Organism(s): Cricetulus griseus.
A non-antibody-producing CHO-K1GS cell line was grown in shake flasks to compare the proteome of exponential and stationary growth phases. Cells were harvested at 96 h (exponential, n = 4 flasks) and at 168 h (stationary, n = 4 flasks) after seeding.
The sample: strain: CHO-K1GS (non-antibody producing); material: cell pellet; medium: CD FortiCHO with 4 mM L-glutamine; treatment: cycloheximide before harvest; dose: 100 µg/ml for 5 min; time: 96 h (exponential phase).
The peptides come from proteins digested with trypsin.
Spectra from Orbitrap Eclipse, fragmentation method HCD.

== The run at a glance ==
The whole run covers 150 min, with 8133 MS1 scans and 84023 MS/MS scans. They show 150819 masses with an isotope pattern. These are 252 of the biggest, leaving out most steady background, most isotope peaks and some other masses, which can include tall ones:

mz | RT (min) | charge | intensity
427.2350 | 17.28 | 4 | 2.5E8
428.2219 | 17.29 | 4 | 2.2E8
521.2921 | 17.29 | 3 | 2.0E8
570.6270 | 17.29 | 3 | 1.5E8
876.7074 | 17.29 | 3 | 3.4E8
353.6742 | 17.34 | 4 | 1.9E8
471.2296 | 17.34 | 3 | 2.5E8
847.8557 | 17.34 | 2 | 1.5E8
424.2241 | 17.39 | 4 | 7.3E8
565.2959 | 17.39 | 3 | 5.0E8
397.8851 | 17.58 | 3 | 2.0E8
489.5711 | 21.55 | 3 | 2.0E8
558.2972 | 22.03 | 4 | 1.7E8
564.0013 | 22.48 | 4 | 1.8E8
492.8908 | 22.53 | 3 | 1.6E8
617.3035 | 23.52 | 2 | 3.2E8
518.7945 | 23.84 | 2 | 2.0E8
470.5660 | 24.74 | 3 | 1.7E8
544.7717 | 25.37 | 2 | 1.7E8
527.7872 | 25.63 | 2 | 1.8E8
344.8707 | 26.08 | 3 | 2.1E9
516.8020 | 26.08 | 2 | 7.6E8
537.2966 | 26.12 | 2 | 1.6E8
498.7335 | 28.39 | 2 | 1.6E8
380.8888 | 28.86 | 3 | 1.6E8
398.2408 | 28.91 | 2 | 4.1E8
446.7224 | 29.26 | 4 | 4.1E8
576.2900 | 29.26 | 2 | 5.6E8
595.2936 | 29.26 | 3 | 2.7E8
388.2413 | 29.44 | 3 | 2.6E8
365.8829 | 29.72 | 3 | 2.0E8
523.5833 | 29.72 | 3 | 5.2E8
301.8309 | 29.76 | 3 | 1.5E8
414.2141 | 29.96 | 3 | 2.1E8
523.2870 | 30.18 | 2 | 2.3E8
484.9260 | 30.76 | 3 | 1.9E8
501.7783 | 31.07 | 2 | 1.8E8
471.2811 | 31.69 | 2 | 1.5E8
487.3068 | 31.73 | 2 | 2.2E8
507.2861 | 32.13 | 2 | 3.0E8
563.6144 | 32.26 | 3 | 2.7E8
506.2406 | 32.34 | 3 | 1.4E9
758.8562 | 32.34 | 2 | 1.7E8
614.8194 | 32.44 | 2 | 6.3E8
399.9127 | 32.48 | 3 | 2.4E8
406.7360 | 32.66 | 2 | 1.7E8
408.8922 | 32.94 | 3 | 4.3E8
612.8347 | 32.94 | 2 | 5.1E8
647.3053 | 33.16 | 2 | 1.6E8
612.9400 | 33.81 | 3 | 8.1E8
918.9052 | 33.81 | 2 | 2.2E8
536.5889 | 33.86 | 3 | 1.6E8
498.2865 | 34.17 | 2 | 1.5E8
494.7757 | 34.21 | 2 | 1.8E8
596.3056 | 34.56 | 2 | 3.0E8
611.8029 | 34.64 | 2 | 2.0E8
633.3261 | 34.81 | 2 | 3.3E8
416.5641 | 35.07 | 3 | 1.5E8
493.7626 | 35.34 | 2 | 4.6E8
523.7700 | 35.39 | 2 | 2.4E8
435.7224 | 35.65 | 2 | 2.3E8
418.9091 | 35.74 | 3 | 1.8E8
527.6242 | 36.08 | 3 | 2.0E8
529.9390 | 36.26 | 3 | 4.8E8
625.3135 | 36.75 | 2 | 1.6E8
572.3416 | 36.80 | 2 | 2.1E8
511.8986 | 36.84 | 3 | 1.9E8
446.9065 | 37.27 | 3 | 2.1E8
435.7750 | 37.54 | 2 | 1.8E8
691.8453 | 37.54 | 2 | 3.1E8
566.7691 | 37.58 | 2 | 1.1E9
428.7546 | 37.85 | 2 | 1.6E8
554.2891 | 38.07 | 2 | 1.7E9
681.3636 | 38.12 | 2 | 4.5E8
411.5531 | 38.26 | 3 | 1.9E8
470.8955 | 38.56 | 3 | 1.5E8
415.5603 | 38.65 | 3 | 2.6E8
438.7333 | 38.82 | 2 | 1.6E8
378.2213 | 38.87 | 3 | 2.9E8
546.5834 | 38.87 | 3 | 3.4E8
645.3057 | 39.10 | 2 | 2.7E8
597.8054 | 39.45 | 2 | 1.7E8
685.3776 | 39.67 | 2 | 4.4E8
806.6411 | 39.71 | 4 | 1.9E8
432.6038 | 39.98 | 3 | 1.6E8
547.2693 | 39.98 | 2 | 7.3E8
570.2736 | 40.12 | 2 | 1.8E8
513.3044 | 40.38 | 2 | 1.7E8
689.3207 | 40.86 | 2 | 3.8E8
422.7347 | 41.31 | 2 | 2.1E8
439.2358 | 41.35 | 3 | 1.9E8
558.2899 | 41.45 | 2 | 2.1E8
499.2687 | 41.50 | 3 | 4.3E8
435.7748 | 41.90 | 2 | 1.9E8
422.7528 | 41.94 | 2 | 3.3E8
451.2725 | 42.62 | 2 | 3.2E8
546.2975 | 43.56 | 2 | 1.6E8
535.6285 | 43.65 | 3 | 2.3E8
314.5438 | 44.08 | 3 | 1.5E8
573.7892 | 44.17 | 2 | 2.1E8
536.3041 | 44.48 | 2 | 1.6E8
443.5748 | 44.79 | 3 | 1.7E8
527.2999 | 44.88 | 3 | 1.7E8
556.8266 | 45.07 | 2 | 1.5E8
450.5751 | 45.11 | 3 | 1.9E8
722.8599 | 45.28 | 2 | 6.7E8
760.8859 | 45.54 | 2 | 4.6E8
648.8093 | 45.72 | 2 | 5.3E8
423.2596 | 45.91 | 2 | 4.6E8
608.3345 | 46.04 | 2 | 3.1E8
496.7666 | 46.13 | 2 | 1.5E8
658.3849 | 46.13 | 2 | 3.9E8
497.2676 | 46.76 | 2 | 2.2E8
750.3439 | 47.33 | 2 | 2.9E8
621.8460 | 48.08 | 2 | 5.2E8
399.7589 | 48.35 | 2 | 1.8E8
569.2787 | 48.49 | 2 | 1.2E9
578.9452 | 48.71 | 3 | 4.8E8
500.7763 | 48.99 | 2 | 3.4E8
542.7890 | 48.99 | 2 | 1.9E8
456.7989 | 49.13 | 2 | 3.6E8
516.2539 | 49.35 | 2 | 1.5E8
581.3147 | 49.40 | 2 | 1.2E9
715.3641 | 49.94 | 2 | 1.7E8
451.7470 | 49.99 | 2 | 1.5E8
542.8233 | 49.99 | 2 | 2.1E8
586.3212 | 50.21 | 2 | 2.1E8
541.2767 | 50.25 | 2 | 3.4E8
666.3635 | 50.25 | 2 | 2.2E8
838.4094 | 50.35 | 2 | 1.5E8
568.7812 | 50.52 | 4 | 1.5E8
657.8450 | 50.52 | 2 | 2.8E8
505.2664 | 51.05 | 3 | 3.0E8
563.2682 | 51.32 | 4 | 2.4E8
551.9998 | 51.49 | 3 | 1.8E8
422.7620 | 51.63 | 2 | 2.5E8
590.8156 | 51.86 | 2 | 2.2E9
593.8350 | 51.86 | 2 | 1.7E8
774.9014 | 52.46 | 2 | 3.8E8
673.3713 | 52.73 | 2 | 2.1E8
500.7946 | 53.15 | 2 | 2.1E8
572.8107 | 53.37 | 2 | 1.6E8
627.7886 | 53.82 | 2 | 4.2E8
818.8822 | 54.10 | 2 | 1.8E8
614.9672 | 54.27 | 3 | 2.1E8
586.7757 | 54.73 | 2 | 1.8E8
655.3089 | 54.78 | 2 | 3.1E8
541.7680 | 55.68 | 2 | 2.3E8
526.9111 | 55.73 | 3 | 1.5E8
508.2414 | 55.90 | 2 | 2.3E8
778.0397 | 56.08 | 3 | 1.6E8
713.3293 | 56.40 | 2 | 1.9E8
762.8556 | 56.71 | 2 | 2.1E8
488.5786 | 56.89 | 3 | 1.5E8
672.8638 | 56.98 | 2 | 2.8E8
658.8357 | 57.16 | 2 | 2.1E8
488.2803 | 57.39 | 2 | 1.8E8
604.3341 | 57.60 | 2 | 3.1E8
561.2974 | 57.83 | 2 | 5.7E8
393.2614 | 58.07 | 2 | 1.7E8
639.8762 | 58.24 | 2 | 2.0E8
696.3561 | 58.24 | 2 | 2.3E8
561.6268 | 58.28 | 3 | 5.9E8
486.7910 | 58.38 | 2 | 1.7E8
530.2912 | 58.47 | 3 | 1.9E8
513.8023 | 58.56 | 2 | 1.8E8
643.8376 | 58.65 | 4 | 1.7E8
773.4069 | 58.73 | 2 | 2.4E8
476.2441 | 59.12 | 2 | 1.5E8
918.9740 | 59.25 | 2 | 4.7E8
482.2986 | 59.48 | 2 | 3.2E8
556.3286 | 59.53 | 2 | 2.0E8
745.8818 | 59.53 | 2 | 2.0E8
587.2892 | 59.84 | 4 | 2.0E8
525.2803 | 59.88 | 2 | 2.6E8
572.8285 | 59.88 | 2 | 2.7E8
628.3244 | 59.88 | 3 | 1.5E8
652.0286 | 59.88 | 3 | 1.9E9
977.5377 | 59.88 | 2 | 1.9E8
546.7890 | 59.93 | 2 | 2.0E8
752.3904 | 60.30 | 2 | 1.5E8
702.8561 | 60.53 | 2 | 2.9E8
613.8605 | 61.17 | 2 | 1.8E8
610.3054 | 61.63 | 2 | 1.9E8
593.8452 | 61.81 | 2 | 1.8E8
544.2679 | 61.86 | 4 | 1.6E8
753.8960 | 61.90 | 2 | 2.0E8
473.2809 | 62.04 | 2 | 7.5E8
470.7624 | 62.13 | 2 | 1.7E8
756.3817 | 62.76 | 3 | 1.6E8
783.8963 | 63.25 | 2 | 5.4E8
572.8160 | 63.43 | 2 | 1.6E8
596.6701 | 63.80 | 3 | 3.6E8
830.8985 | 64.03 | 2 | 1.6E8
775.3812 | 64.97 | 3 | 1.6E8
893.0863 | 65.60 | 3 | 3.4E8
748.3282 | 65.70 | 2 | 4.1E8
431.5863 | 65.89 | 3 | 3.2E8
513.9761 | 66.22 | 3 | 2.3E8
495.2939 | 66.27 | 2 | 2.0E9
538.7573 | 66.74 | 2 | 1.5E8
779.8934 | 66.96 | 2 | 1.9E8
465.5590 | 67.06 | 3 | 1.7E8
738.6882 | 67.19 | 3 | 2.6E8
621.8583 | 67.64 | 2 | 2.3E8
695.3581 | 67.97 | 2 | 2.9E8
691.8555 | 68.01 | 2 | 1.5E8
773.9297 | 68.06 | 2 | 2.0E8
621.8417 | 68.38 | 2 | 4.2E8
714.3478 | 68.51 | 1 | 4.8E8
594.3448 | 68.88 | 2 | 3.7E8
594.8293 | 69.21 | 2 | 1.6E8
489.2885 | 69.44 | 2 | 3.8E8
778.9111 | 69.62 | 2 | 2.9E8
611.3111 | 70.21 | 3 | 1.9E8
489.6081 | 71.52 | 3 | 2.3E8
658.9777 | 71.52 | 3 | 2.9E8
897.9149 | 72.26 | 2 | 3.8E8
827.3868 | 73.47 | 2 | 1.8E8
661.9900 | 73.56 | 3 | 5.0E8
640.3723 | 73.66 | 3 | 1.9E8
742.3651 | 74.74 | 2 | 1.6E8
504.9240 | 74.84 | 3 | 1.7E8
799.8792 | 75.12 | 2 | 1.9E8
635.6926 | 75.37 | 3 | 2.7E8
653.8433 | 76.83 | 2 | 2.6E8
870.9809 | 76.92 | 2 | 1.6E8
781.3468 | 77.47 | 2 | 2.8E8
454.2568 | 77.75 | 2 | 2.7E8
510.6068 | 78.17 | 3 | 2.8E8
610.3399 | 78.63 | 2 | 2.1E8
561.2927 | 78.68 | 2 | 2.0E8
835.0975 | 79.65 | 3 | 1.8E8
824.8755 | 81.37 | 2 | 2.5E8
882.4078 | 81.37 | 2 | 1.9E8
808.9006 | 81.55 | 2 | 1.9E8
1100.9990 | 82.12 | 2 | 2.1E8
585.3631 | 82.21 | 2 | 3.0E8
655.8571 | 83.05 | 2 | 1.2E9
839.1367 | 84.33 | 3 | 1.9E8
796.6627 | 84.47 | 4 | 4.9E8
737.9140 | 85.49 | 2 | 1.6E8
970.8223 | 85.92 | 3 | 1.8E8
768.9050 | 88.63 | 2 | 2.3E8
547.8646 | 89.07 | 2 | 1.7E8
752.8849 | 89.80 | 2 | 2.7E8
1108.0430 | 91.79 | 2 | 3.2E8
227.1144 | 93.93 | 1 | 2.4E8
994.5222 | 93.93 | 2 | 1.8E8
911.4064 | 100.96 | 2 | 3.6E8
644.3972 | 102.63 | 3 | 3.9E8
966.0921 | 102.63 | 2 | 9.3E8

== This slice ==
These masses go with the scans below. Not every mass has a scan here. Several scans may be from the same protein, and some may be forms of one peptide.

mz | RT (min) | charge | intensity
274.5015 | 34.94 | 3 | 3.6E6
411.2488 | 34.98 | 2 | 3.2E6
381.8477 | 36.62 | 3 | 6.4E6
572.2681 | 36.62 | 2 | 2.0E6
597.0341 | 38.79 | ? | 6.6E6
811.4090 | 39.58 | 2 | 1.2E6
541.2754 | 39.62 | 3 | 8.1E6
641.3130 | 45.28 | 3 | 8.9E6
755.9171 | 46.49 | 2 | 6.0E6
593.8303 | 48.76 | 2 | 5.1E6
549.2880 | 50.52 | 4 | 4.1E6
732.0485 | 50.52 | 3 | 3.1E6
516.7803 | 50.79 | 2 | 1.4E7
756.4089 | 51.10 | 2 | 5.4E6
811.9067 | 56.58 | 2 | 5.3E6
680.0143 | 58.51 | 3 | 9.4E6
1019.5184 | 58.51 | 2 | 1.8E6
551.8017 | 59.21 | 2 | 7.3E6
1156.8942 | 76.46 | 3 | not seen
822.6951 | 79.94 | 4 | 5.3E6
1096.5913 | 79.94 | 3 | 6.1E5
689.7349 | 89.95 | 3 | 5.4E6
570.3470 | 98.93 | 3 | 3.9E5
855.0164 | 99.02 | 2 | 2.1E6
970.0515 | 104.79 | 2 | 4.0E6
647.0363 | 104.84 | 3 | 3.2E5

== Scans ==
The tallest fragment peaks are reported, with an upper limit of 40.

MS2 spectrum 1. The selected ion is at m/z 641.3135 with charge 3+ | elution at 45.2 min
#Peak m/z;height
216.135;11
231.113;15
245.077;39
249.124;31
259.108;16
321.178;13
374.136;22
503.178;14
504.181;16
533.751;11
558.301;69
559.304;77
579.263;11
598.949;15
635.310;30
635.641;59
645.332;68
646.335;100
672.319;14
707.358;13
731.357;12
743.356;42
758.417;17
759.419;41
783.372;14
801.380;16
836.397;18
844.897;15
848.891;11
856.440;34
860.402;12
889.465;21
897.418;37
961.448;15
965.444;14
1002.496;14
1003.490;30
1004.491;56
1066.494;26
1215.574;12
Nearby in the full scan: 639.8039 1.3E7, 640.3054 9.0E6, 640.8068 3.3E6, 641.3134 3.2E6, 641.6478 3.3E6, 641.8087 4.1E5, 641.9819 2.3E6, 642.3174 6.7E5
Identified fragments:
635.641,prec-NH3³⁺
743.356,b(6)
897.418,y(15)²⁺
856.440,b(7)
635.310,prec-H2O³⁺
1066.494,y(9)
836.397,y(7)
801.380,b(13)²⁺
844.897,b(14)²⁺
965.444,y(8)
783.372,y(13)²⁺
672.319,b(5)
321.178,y(3)
707.358,y(6)
1215.574,b(10)
848.891,y(14)²⁺
216.135,y(2)-H2O
533.751,y(9)²⁺
579.263,y(5)
Candidate sequences:
- KPMWEALTEEKEESKS (confidence 99%)

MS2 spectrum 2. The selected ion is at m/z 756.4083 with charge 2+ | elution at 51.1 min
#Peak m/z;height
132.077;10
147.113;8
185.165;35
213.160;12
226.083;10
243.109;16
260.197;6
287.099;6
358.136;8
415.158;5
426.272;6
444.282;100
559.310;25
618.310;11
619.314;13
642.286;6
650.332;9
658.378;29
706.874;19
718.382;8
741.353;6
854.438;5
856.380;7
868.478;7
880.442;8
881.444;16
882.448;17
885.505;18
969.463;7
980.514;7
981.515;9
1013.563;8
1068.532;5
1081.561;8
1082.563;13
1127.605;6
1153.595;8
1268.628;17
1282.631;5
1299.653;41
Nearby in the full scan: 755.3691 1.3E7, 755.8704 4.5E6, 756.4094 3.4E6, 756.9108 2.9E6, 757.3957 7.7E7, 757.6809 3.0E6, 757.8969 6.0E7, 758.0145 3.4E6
Identified fragments:
444.282,y(4)
1299.653,y(12)
185.165,a(2)
658.378,y(6)
559.310,y(5)
706.874,y(13)²⁺
885.505,y(8)
243.109,int(NQ)
213.160,b(2)
650.332,y(12)²⁺
147.113,y(1)
1013.563,y(9)
868.478,y(8)-NH3
1127.605,y(10)
426.272,y(4)-H2O
260.197,y(2)
287.099,int(N[+0.9840]GN)
415.158,int(N[+0.9840]GNQ)
1068.532,b(10)
1282.631,y(12)-NH3
854.438,b(8)
Candidate sequences:
- VLN[+0.9840]GNQQVVDPSLK (confidence 95%)

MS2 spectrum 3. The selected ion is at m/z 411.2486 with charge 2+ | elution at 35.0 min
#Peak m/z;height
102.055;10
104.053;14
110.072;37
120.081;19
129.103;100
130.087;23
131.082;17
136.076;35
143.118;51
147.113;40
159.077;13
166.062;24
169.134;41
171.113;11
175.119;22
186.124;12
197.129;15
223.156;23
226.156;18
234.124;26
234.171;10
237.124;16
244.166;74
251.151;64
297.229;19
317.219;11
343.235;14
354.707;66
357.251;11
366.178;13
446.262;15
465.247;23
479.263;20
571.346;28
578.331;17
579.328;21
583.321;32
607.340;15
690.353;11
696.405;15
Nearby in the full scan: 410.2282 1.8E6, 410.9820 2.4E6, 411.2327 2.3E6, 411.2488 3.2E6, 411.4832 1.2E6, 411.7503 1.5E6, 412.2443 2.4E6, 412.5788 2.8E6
Identified fragments:
129.103,y(1)-H2O
244.166,y(2)
354.707,y(6)²⁺
251.151,b(2)
147.113,y(1)
110.072,imm(H)
571.346,y(5)
130.087,y(1)-NH3
223.156,a(2)
465.247,int(HIDV)
479.263,b(4)
226.156,y(2)-H2O
578.331,b(5)
343.235,y(3)
366.178,int(HID)
Candidate sequences:
- LHIDVPK (confidence 99%)

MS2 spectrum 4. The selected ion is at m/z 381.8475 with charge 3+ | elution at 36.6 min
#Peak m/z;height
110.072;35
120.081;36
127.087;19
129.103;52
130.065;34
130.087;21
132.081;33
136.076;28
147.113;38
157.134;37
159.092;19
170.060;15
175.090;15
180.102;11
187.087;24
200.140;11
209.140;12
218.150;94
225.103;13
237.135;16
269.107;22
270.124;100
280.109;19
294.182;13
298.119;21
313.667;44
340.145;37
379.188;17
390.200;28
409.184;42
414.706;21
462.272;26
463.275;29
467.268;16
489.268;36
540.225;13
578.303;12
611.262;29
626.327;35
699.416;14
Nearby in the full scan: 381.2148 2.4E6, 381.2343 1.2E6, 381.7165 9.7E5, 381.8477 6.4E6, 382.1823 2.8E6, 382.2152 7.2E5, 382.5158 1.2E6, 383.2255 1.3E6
Identified fragments:
218.150,y(2)
129.103,y(1)-H2O
313.667,y(6)²⁺
409.184,int(HVGD)
147.113,y(1)
340.145,int(AMH)
489.268,y(5)
626.327,y(6)
110.072,imm(H)
390.200,y(4)
187.087,y(4)-NH3²⁺
298.119,b(2)-H2O
414.706,y(8)²⁺
130.087,y(1)-NH3
159.092,imm(W)
379.188,y(7)²⁺
200.140,y(2)-H2O
Candidate sequences:
- EWAMHVGDAK (confidence 99%)

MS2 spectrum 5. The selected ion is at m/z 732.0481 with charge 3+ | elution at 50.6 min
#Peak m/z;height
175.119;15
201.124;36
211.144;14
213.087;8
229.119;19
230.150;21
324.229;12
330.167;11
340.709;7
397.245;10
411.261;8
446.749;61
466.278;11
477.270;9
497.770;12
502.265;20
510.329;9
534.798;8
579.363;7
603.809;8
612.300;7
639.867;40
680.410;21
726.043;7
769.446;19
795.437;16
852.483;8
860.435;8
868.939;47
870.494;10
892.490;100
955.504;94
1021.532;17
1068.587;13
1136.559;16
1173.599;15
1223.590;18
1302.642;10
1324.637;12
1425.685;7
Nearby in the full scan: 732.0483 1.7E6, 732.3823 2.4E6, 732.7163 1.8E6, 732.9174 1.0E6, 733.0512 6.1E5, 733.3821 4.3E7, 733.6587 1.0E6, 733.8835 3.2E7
Identified fragments:
892.490,y(7)
446.749,y(7)²⁺
868.939,y(15)²⁺
201.124,a(2)
680.410,y(5)
230.150,int(TK)
502.265,y(8)-H2O²⁺
229.119,b(2)
769.446,b(7)
1223.590,y(10)
1021.532,y(8)
1136.559,y(9)
795.437,y(6)
1173.599,b(11)
175.119,y(1)
1324.637,y(11)
466.278,y(3)
330.167,b(3)
1302.642,b(12)
870.494,b(8)
477.270,b(9)-H2O²⁺
213.087,int(PD)
852.483,b(8)-H2O
579.363,y(4)
612.300,y(10)²⁺
340.709,y(5)²⁺
1425.685,y(12)
726.043,prec-H2O³⁺
Candidate sequences:
- DLTKPTITTSDEPDTLYKR (confidence 99%)

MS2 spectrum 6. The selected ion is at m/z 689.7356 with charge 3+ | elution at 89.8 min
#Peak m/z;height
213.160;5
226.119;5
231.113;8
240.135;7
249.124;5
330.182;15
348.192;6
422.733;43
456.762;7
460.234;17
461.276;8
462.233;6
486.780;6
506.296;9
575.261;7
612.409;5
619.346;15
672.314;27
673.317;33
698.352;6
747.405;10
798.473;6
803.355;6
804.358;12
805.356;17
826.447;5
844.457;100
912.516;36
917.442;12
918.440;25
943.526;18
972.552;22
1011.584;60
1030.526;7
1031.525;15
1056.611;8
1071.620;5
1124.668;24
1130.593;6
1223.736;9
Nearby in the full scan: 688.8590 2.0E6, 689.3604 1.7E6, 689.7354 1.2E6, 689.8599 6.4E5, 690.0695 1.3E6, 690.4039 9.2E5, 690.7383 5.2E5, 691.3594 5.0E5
Identified fragments:
844.457,y(8)
1011.584,b(10)
422.733,y(8)²⁺
912.516,b(9)
1124.668,b(11)
943.526,y(9)
619.346,y(5)
747.405,y(7)
1223.736,b(12)
506.296,b(10)²⁺
1056.611,y(10)
456.762,b(9)²⁺
798.473,b(8)
826.447,y(8)-H2O
612.409,b(6)
213.160,int(VL)
226.119,int(PGA)
Candidate sequences:
- KGTVLLADNVIVPGAPDFLK (confidence 90%)

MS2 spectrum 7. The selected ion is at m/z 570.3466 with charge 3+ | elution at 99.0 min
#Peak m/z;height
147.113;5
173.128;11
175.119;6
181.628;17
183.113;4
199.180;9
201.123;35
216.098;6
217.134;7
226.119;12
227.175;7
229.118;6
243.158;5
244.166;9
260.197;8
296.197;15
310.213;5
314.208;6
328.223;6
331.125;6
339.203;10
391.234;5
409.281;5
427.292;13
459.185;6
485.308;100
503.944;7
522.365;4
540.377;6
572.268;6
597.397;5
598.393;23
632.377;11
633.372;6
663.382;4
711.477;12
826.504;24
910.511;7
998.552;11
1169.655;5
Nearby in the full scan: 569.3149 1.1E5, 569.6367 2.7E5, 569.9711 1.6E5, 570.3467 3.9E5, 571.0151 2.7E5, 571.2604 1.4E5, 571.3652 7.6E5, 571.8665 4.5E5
Identified fragments:
485.308,y(4)
201.123,b(2)
826.504,y(7)
598.393,y(5)
296.197,b(3)-H2O
427.292,b(4)
226.119,int(PQ)
711.477,y(6)
173.128,a(2)
998.552,b(10)
339.203,int(IPQ)
199.180,int(IL-CO)
260.197,y(2)
227.175,int(IL)
328.223,int(TIL)
229.118,int(DL)
314.208,b(3)
331.125,int(SQD)
540.377,b(5)
216.098,int(SQ)
409.281,b(4)-H2O
147.113,y(1)
597.397,b(6)
243.158,y(4)²⁺
310.213,int(TIL-H2O)
1169.655,y(11)
183.113,b(2)-H2O
522.365,b(5)-H2O
Candidate sequences:
- VTILLGASQDLIPQLK (confidence 99%)

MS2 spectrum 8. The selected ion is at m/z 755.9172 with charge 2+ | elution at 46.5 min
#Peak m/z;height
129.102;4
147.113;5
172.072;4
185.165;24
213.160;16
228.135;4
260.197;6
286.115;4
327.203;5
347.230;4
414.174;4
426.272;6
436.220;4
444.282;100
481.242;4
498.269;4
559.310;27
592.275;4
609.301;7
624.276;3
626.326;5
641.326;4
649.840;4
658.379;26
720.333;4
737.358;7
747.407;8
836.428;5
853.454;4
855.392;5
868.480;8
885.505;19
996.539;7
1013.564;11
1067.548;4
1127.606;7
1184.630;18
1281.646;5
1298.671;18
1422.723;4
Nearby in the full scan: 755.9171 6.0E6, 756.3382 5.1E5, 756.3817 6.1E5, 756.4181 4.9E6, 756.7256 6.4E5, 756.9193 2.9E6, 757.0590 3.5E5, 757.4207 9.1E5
Against scan 2, this peptide measures about 0.98 Da lighter. Recurring here: that scan's y(1), y(2), y(4), y(5), y(6), y(8), y(9) and y(10). Shifted by that mass, divided by the ion's charge: that scan's b(8) to 853.454, b(10) to 1067.548, y(12) to 1298.671, y(12)²⁺ to 649.840.
Identified fragments:
444.282,y(4)
559.310,y(5)
658.379,y(6)
185.165,a(2)
885.505,y(8)
1298.671,y(12)
1184.630,y(11)
213.160,b(2)
1013.564,y(9)
747.407,prec-NH3²⁺
868.480,y(8)-NH3
1127.606,y(10)
996.539,y(9)-NH3
737.358,b(7)-NH3
609.301,b(6)-NH3
260.197,y(2)
426.272,y(4)-H2O
1281.646,y(12)-NH3
327.203,b(3)
147.113,y(1)
626.326,b(6)
836.428,b(8)-NH3
414.174,int(NGNQ)
347.230,y(3)
286.115,int(NGN)
853.454,b(8)
129.102,y(1)-H2O
649.840,y(12)²⁺
641.326,y(12)-NH3²⁺
1067.548,b(10)
498.269,b(5)
228.135,int(LN)
481.242,b(5)-NH3
172.072,int(NG)
Candidate sequences:
- VLNGNQQVVDPSLK (confidence 99%)

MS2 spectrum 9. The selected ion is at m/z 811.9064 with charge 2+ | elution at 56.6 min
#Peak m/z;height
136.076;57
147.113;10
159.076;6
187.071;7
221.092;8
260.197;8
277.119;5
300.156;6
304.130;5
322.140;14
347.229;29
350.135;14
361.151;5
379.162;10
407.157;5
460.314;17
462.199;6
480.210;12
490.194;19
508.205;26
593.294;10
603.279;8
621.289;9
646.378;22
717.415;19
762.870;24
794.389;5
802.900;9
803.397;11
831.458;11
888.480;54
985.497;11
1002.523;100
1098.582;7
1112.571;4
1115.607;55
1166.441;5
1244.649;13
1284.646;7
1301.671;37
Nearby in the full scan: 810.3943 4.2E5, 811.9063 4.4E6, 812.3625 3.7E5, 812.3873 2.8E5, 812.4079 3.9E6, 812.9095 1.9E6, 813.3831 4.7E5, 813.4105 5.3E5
Identified fragments:
1002.523,y(10)
136.076,imm(Y)
1115.607,y(11)
888.480,y(9)
1301.671,y(13)
347.229,y(3)
508.205,b(5)
646.378,y(6)
717.415,y(7)
490.194,b(5)-H2O
460.314,y(4)
350.135,int(YGE)
322.140,b(3)
1244.649,y(12)
480.210,a(5)
985.497,y(10)-NH3
831.458,y(8)
803.397,prec-NH3²⁺
593.294,a(6)
379.162,b(4)
147.113,y(1)
802.900,prec-H2O²⁺
621.289,b(6)
260.197,y(2)
221.092,int(GY)
603.279,b(6)-H2O
187.071,int(GE)
1284.646,y(13)-NH3
1098.582,y(11)-NH3
159.076,b(2)
300.156,int(GEI)
407.157,int(GYGE)
361.151,b(4)-H2O
304.130,b(3)-H2O
Candidate sequences:
- TGYGEINGNAGEISLK (confidence 99%)

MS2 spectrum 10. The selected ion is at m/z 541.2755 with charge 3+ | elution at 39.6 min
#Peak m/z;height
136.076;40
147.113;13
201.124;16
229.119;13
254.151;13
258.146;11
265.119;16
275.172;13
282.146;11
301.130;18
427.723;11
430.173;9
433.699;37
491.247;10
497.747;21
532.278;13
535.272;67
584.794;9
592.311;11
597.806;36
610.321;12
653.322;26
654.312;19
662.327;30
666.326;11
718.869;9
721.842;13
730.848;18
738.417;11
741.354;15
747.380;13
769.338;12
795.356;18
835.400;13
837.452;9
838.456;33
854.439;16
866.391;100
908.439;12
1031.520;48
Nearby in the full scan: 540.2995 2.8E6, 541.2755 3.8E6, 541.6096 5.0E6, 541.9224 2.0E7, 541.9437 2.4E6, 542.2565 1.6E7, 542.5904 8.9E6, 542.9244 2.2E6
Identified fragments:
866.391,y(7)
535.272,prec-H2O³⁺
136.076,imm(Y)
433.699,y(7)²⁺
597.806,y(10)²⁺
662.327,y(11)²⁺
653.322,y(11)-H2O²⁺
497.747,y(8)²⁺
654.312,y(5)
201.124,int(SL)
747.380,y(13)²⁺
147.113,y(1)
275.172,y(2)
769.338,y(6)
610.321,b(6)-H2O
258.146,y(2)-NH3
282.146,b(3)-NH3
738.417,b(7)-H2O
491.247,y(4)
718.869,y(12)²⁺
Candidate sequences:
- QGLESLKPDYSEQK (confidence 99%)

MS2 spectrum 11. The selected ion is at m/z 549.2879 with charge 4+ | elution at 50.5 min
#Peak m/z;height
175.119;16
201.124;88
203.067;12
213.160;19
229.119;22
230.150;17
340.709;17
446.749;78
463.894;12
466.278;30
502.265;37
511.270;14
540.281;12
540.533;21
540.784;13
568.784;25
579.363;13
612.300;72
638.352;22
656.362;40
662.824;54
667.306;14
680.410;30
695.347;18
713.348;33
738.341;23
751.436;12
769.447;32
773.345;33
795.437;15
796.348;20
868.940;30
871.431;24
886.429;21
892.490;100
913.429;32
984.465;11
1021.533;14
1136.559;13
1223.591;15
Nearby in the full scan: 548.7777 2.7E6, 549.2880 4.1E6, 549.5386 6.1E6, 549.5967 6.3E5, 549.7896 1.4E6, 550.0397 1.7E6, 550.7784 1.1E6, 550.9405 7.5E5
The same neutral mass as scan 5, at another charge and at about the same time. Shared peaks include scan 5's y(6), y(7), y(7)²⁺, y(8), y(9), y(10), y(10)²⁺ and y(15)²⁺.
Identified fragments:
892.490,y(7)
201.124,a(2)
446.749,y(7)²⁺
612.300,y(10)²⁺
662.824,y(11)²⁺
656.362,b(6)
502.265,y(8)-H2O²⁺
713.348,y(12)²⁺
769.447,b(7)
680.410,y(5)
466.278,y(3)
868.940,y(15)²⁺
568.784,y(9)²⁺
638.352,b(6)-H2O
229.119,b(2)
340.709,y(5)²⁺
230.150,int(TK)
175.119,y(1)
795.437,y(6)
1223.591,y(10)
1021.533,y(8)
511.270,y(8)²⁺
579.363,y(4)
1136.559,y(9)
751.436,b(7)-H2O
203.067,int(SD)
Candidate sequences:
- DLTKPTITTSDEPDTLYKR (confidence 99%)

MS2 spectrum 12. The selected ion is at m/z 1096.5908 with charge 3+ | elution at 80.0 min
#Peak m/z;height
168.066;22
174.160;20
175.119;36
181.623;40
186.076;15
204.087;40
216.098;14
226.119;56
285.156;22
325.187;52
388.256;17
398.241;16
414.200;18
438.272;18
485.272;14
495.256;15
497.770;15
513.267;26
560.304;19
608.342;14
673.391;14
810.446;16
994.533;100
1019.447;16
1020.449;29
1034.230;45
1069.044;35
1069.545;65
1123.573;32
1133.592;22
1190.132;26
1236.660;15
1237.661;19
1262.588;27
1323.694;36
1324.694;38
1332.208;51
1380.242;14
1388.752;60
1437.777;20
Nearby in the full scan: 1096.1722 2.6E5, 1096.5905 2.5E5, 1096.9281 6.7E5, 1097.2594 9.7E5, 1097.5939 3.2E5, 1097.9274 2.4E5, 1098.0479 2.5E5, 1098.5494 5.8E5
Identified fragments:
994.533,y(9)
1069.545,y(21)²⁺ M+1
325.187,int(PQV)
1324.694,y(12) M+1
1323.694,y(12)
1069.044,y(21)²⁺
1123.573,y(10)
513.267,b(5)
285.156,int(LGN)
1437.777,y(28)²⁺
560.304,y(5)
1237.661,y(24)-NH3²⁺
438.272,int(PQVL)
414.200,b(4)
388.256,y(3)
398.241,int(QVLG)
810.446,y(7)
1236.660,y(11)
495.256,b(5)-H2O
497.770,y(9)²⁺
673.391,y(6)
608.342,b(6)-H2O
216.098,int(SGA)
485.272,y(4)-H2O
Candidate sequences:
- TSPQVLGNILKPGTTESGALSLEPSHIGDLQK (confidence 90%)

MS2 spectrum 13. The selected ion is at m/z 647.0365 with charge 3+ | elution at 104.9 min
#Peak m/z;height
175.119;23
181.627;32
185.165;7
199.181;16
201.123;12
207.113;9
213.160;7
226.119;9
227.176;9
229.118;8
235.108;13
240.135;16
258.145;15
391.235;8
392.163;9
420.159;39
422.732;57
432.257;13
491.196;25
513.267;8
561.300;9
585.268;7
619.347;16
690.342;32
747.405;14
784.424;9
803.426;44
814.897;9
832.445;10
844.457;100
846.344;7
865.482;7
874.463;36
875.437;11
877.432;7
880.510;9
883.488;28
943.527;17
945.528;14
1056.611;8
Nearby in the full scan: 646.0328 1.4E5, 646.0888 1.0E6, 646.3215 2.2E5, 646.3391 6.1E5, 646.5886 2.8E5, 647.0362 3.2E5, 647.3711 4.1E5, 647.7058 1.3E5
Compared with scan 6, this peptide measures about 128.10 Da lighter. The peaks in common include that scan's y(5), y(7), y(8), y(8)²⁺, y(9) and y(10). Shifted by that mass: scan 6's b(9) to 784.424 (b(8) here), b(10) to 883.488 (b(9) here).
Identified fragments:
844.457,y(8)
422.732,y(8)²⁺
883.488,b(9)
943.527,y(9)
240.135,b(3)-H2O
619.347,y(5)
258.145,b(3)
747.405,y(7)
226.119,int(PGA)
784.424,b(8)
1056.611,y(10)
865.482,b(9)-H2O
585.268,int(PGAPDF)
Candidate sequences:
- GTVLLADNVIVPGAPDFLK (confidence 90%)

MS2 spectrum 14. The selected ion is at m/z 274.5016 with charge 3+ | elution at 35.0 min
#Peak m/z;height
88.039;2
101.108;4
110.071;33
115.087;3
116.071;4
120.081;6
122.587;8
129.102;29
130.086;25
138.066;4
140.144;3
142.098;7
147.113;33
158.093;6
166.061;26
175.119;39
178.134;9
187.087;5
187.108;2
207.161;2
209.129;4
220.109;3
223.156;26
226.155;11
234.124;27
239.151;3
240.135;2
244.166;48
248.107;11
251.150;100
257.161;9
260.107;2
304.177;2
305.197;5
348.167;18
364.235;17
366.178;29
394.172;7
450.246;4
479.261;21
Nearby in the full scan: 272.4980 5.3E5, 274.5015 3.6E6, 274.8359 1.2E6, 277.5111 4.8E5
Same neutral mass as scan 3, at another charge and at about the same time. Recurring here: scan 3's b(2), b(4), y(1) and y(2).
Identified fragments:
251.150,b(2)
244.166,y(2)
147.113,y(1)
110.071,imm(H)
366.178,int(HID)
129.102,y(1)-H2O
223.156,a(2)
130.086,y(1)-NH3
479.261,b(4)
364.235,b(3)
226.155,y(2)-H2O
122.587,y(2)²⁺
101.108,imm(K)
88.039,imm(D)
240.135,b(4)²⁺
Candidate sequences:
- LHIDVPK (confidence 99%)

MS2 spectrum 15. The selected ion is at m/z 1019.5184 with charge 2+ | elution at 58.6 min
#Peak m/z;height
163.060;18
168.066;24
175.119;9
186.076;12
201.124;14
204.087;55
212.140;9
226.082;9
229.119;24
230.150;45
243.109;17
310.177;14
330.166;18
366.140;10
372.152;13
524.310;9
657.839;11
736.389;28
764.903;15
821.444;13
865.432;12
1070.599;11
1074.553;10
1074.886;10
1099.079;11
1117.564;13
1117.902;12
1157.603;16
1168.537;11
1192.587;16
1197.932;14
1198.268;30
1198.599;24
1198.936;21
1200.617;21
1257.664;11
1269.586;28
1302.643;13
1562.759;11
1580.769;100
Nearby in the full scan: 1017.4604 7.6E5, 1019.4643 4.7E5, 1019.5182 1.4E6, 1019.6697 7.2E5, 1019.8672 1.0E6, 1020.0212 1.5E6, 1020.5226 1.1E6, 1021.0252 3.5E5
Relative to scan 5, the neutral mass is about 156.10 Da lighter. Shared peaks include scan 5's b(2), b(3) and b(12). Shifted by that mass: that scan's y(3) to 310.177 (y(2) here), y(5) to 524.310 (y(4) here), y(7) to 736.389 (y(6) here), y(8) to 865.432 (y(7) here), y(11) to 1168.537 (y(10) here).
Identified fragments:
1580.769,y(14)
736.389,y(6)
1269.586,y(11)
229.119,b(2)
330.166,b(3)
310.177,y(2)
201.124,a(2)
1302.643,b(12)
865.432,y(7)
1562.759,y(14)-H2O
1168.537,y(10)
524.310,y(4)
Candidate sequences:
- DLTKPTITTSDEPDTLYK (confidence 99%)

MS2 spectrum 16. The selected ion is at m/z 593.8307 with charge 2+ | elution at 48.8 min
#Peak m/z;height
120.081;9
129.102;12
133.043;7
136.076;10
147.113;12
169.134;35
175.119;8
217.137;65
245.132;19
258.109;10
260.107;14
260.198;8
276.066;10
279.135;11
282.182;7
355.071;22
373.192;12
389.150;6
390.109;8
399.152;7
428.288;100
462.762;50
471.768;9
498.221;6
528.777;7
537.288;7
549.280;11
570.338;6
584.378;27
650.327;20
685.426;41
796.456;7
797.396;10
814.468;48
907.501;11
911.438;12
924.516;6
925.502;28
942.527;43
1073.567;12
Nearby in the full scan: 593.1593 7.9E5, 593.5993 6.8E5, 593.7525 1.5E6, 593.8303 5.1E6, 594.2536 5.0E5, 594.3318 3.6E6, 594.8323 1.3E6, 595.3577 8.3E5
Identified fragments:
428.288,y(4)
217.137,a(2)
462.762,y(9)-H2O²⁺
814.468,y(8)
942.527,y(9)
685.426,y(7)
925.502,y(9)-NH3
584.378,y(6)
245.132,b(2)
260.107,int(MQ)
129.102,y(1)-H2O
1073.567,y(10)
147.113,y(1)
373.192,b(3)
258.109,int(QE)
471.768,y(9)²⁺
260.198,y(2)
796.456,y(8)-H2O
282.182,int(PAL)
537.288,y(10)²⁺
528.777,y(10)-NH3²⁺
924.516,y(9)-H2O
389.150,int(MQE)
Candidate sequences:
- IMQETGVPALK (confidence 99%)
Looks chimeric with: C[+57.0215]DNFTTSWR/2 at m/z 593.75, with y(1) 175.119, b(2) 276.066, b(3) 390.109, y(4) 549.280, y(5) 650.327, y(6) 797.396, y(7) 911.438

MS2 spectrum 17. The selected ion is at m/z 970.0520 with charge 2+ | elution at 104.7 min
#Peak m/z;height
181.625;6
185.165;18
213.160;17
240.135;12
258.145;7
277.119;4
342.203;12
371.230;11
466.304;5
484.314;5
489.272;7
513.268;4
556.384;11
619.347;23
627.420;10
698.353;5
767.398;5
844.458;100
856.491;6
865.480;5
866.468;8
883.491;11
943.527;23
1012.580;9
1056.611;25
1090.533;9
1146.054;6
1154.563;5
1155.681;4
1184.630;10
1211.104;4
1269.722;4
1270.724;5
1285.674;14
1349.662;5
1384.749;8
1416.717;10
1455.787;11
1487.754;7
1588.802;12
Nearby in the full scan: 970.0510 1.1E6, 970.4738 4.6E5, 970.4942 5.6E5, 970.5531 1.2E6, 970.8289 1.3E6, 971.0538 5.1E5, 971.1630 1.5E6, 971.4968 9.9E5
The same neutral mass as scan 13, in a different charge state and at about the same time. Recurring here: that scan's b(3), b(9), y(5), y(8), y(9) and y(10).
Identified fragments:
844.458,y(8)
1056.611,y(10)
943.527,y(9)
619.347,y(5)
240.135,b(3)-H2O
1455.787,y(14)
883.491,b(9)
371.230,b(4)
1384.749,y(13)
866.468,b(9)-NH3
258.145,b(3)
466.304,b(5)-H2O
767.398,b(8)-NH3
484.314,b(5)
1270.724,y(12) M+1
865.480,b(9)-H2O
1155.681,y(11)
1269.722,y(12)
Candidate sequences:
- GTVLLADNVIVPGAPDFLK (confidence 99%)
Looks chimeric with: IVEFLQSFDEITAMTGDGVNDAPALKK/3 at m/z 970.49, with b(2) 213.160, b(3) 342.203, b(4) 489.272, y(5) 556.384, y(6) 627.420, y(8) 856.491, y(10) 1012.580, y(12) 1184.630, y(13) 1285.674, y(14) 1416.717, y(15) 1487.754, y(16) 1588.802

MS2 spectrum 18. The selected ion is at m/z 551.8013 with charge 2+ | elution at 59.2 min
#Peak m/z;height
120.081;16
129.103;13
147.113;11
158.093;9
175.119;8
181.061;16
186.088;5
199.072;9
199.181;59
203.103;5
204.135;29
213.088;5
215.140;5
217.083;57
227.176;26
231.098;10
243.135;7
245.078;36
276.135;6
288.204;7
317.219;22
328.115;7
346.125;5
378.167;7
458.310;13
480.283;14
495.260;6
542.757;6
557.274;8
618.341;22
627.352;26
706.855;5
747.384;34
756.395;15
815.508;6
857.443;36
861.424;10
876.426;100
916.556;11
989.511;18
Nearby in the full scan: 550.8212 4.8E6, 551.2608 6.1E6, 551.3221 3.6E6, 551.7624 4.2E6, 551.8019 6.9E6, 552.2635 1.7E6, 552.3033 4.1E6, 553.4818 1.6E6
Identified fragments:
876.426,y(7)
199.181,a(2)
747.384,y(6)
227.176,b(2)
618.341,y(5)
989.511,y(8)
458.310,y(4)
158.093,y(1)-NH3
175.119,y(1)
288.204,y(2)
243.135,int(LE)
495.260,y(8)²⁺
215.140,int(LE-CO)
Candidate sequences:
- LLEEC[+57.0215]GLLR (confidence 99%)
Looks chimeric with: DETEFYLGK/2 at m/z 551.26, with y(1) 147.113, y(2) 204.135, b(2) 245.078, y(3) 317.219, b(3) 346.125, y(4) 480.283, y(5) 627.352, y(6) 756.395, y(7) 857.443

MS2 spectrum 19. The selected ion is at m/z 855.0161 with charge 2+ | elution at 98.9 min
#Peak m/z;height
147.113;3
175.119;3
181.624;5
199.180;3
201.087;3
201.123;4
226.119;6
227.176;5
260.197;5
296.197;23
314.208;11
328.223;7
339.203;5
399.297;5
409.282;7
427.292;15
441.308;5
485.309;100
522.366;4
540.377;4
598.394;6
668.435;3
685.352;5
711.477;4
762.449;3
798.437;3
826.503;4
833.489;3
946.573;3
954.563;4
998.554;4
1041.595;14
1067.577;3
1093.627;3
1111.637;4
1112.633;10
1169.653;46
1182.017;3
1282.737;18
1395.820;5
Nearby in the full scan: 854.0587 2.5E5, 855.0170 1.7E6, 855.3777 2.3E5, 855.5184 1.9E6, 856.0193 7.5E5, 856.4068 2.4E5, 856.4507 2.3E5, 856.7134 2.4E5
Same neutral mass as scan 7, at another charge and at about the same time. The peaks in common include scan 7's b(10), y(1), y(2), y(4), y(5), y(6), y(7) and y(11).
Identified fragments:
485.309,y(4)
1169.653,y(11)
296.197,b(3)-H2O
1282.737,y(12)
427.292,b(4)
1041.595,y(9)
314.208,b(3)
1112.633,y(10)
328.223,int(TIL)
409.282,b(4)-H2O
226.119,int(PQ)
598.394,y(5)
227.176,int(IL)
339.203,int(IPQ)
260.197,y(2)
399.297,a(4)
1395.820,y(13)
441.308,int(TILL)
954.563,y(8)
826.503,y(7)
998.554,b(10)
201.123,b(2)
711.477,y(6)
522.366,b(5)-H2O
540.377,b(5)
1111.637,b(11)
1093.627,b(11)-H2O
668.435,b(7)
147.113,y(1)
199.180,int(IL-CO)
Candidate sequences:
- VTILLGASQDLIPQLK (confidence 99%)

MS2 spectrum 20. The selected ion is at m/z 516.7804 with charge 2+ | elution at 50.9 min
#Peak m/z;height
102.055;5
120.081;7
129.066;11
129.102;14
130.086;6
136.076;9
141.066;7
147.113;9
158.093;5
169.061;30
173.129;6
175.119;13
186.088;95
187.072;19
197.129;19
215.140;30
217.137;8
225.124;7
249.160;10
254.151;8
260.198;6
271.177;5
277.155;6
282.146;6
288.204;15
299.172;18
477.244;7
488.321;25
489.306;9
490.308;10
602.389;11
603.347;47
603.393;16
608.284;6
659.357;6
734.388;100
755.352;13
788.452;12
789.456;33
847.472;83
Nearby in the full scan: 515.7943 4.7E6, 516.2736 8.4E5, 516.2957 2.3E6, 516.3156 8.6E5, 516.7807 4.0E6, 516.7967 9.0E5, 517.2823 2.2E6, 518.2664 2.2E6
Identified fragments:
734.388,y(6)
186.088,b(2)
847.472,y(7)
603.347,y(5)
169.061,b(2)-NH3
488.321,y(4)
299.172,b(3)
288.204,y(2)
175.119,y(1)
282.146,b(3)-NH3
271.177,a(3)
158.093,a(2)
Candidate sequences:
- GQIMDTVIR (confidence 99%)

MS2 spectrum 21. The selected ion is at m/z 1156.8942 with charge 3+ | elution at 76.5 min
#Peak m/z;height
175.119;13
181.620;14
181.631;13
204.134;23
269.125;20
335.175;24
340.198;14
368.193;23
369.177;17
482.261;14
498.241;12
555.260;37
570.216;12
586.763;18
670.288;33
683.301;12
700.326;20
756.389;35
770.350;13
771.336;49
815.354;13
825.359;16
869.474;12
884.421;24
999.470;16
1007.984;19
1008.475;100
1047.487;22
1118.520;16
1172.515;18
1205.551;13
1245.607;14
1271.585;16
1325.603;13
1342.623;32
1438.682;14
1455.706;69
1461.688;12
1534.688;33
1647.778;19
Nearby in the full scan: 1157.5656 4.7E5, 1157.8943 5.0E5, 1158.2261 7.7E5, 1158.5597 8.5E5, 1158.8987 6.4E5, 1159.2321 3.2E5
Identified fragments:
1455.706,b(14)
555.260,y(5)
1342.623,b(13)
335.175,y(3)
204.134,y(2)
368.193,int(PNGV)
700.326,b(7)
269.125,int(PNG)
1172.515,b(11)
586.763,b(11)²⁺
1271.585,b(12)
1438.682,b(14)-NH3
1325.603,b(13)-NH3
815.354,b(8)
770.350,y(7)
570.216,b(6)-NH3
683.301,b(7)-NH3
498.241,y(4)
Candidate sequences:
- SGENQAIDKNDVAIPNGVITNNSAYITNGYMGK (confidence 90%)

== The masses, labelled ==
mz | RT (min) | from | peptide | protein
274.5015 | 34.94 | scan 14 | LHIDVPK | Mrps10
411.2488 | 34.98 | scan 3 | LHIDVPK | Mrps10
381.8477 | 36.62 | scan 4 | EWAMHVGDAK | Comt
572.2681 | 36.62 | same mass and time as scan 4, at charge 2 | EWAMHVGDAK | Comt
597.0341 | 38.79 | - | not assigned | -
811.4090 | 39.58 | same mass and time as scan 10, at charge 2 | QGLESLKPDYSEQK | Nuclear FMR1 interacting protein 2 (A0A8C2MPD8)
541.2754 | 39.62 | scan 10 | QGLESLKPDYSEQK | Nuclear FMR1 interacting protein 2 (A0A8C2MPD8)
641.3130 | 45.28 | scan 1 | KPMWEALTEEKEESKS | Mrps10
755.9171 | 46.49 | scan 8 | VLNGNQQVVDPSLK | Nuclear FMR1 interacting protein 2 (A0A8C2MPD8)
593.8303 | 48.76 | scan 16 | IMQETGVPALK | Nuclear FMR1 interacting protein 2 (A0A8C2MPD8)
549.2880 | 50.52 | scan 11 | DLTKPTITTSDEPDTLYKR | Mrps10
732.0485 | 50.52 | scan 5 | DLTKPTITTSDEPDTLYKR | Mrps10
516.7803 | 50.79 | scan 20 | GQIMDTVIR | Comt
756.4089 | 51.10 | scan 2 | VLN[+0.9840]GNQQVVDPSLK | Nuclear FMR1 interacting protein 2 (A0A8C2MPD8)
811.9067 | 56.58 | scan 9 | TGYGEINGNAGEISLK | Nuclear FMR1 interacting protein 2 (A0A8C2MPD8)
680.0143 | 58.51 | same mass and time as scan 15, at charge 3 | DLTKPTITTSDEPDTLYK | Mrps10
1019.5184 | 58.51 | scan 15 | DLTKPTITTSDEPDTLYK | Mrps10
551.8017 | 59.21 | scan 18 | LLEEC[+57.0215]GLLR | Comt
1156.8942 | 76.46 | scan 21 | SGENQAIDKNDVAIPNGVITNNSAYITNGYMGK | Nuclear FMR1 interacting protein 2 (A0A8C2MPD8)
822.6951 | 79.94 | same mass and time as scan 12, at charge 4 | TSPQVLGNILKPGTTESGALSLEPSHIGDLQK | Nuclear FMR1 interacting protein 2 (A0A8C2MPD8)
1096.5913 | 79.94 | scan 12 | TSPQVLGNILKPGTTESGALSLEPSHIGDLQK | Nuclear FMR1 interacting protein 2 (A0A8C2MPD8)
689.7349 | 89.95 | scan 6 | KGTVLLADNVIVPGAPDFLK | Comt
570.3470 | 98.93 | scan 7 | VTILLGASQDLIPQLK | Comt
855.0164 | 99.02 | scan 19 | VTILLGASQDLIPQLK | Comt
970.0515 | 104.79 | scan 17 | GTVLLADNVIVPGAPDFLK | Comt
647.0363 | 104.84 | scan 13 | GTVLLADNVIVPGAPDFLK | Comt

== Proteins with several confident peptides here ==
- Scans 1, 3, 5, 11, 14 and 15: 4 peptides of Small ribosomal subunit protein uS10m (Mrps10, G3HR54). These scans cover residues 50-75 and 186-201 of its 201 residues.
- Scans 2, 8, 9, 10, 12, 16 and 21: 6 peptides of Nuclear FMR1 interacting protein 2 (LOC100757378, A0A8C2MPD8). These scans cover residues 102-117, 131-144, 180-212, 251-275 and 577-608 of its 700 residues.
- Scans 4, 6, 7, 13, 17, 18, 19 and 20: 6 peptides of Catechol O-methyltransferase (Comt, G3HEP7). These scans cover residues 81-99, 156-171 and 197-225 of its 265 residues.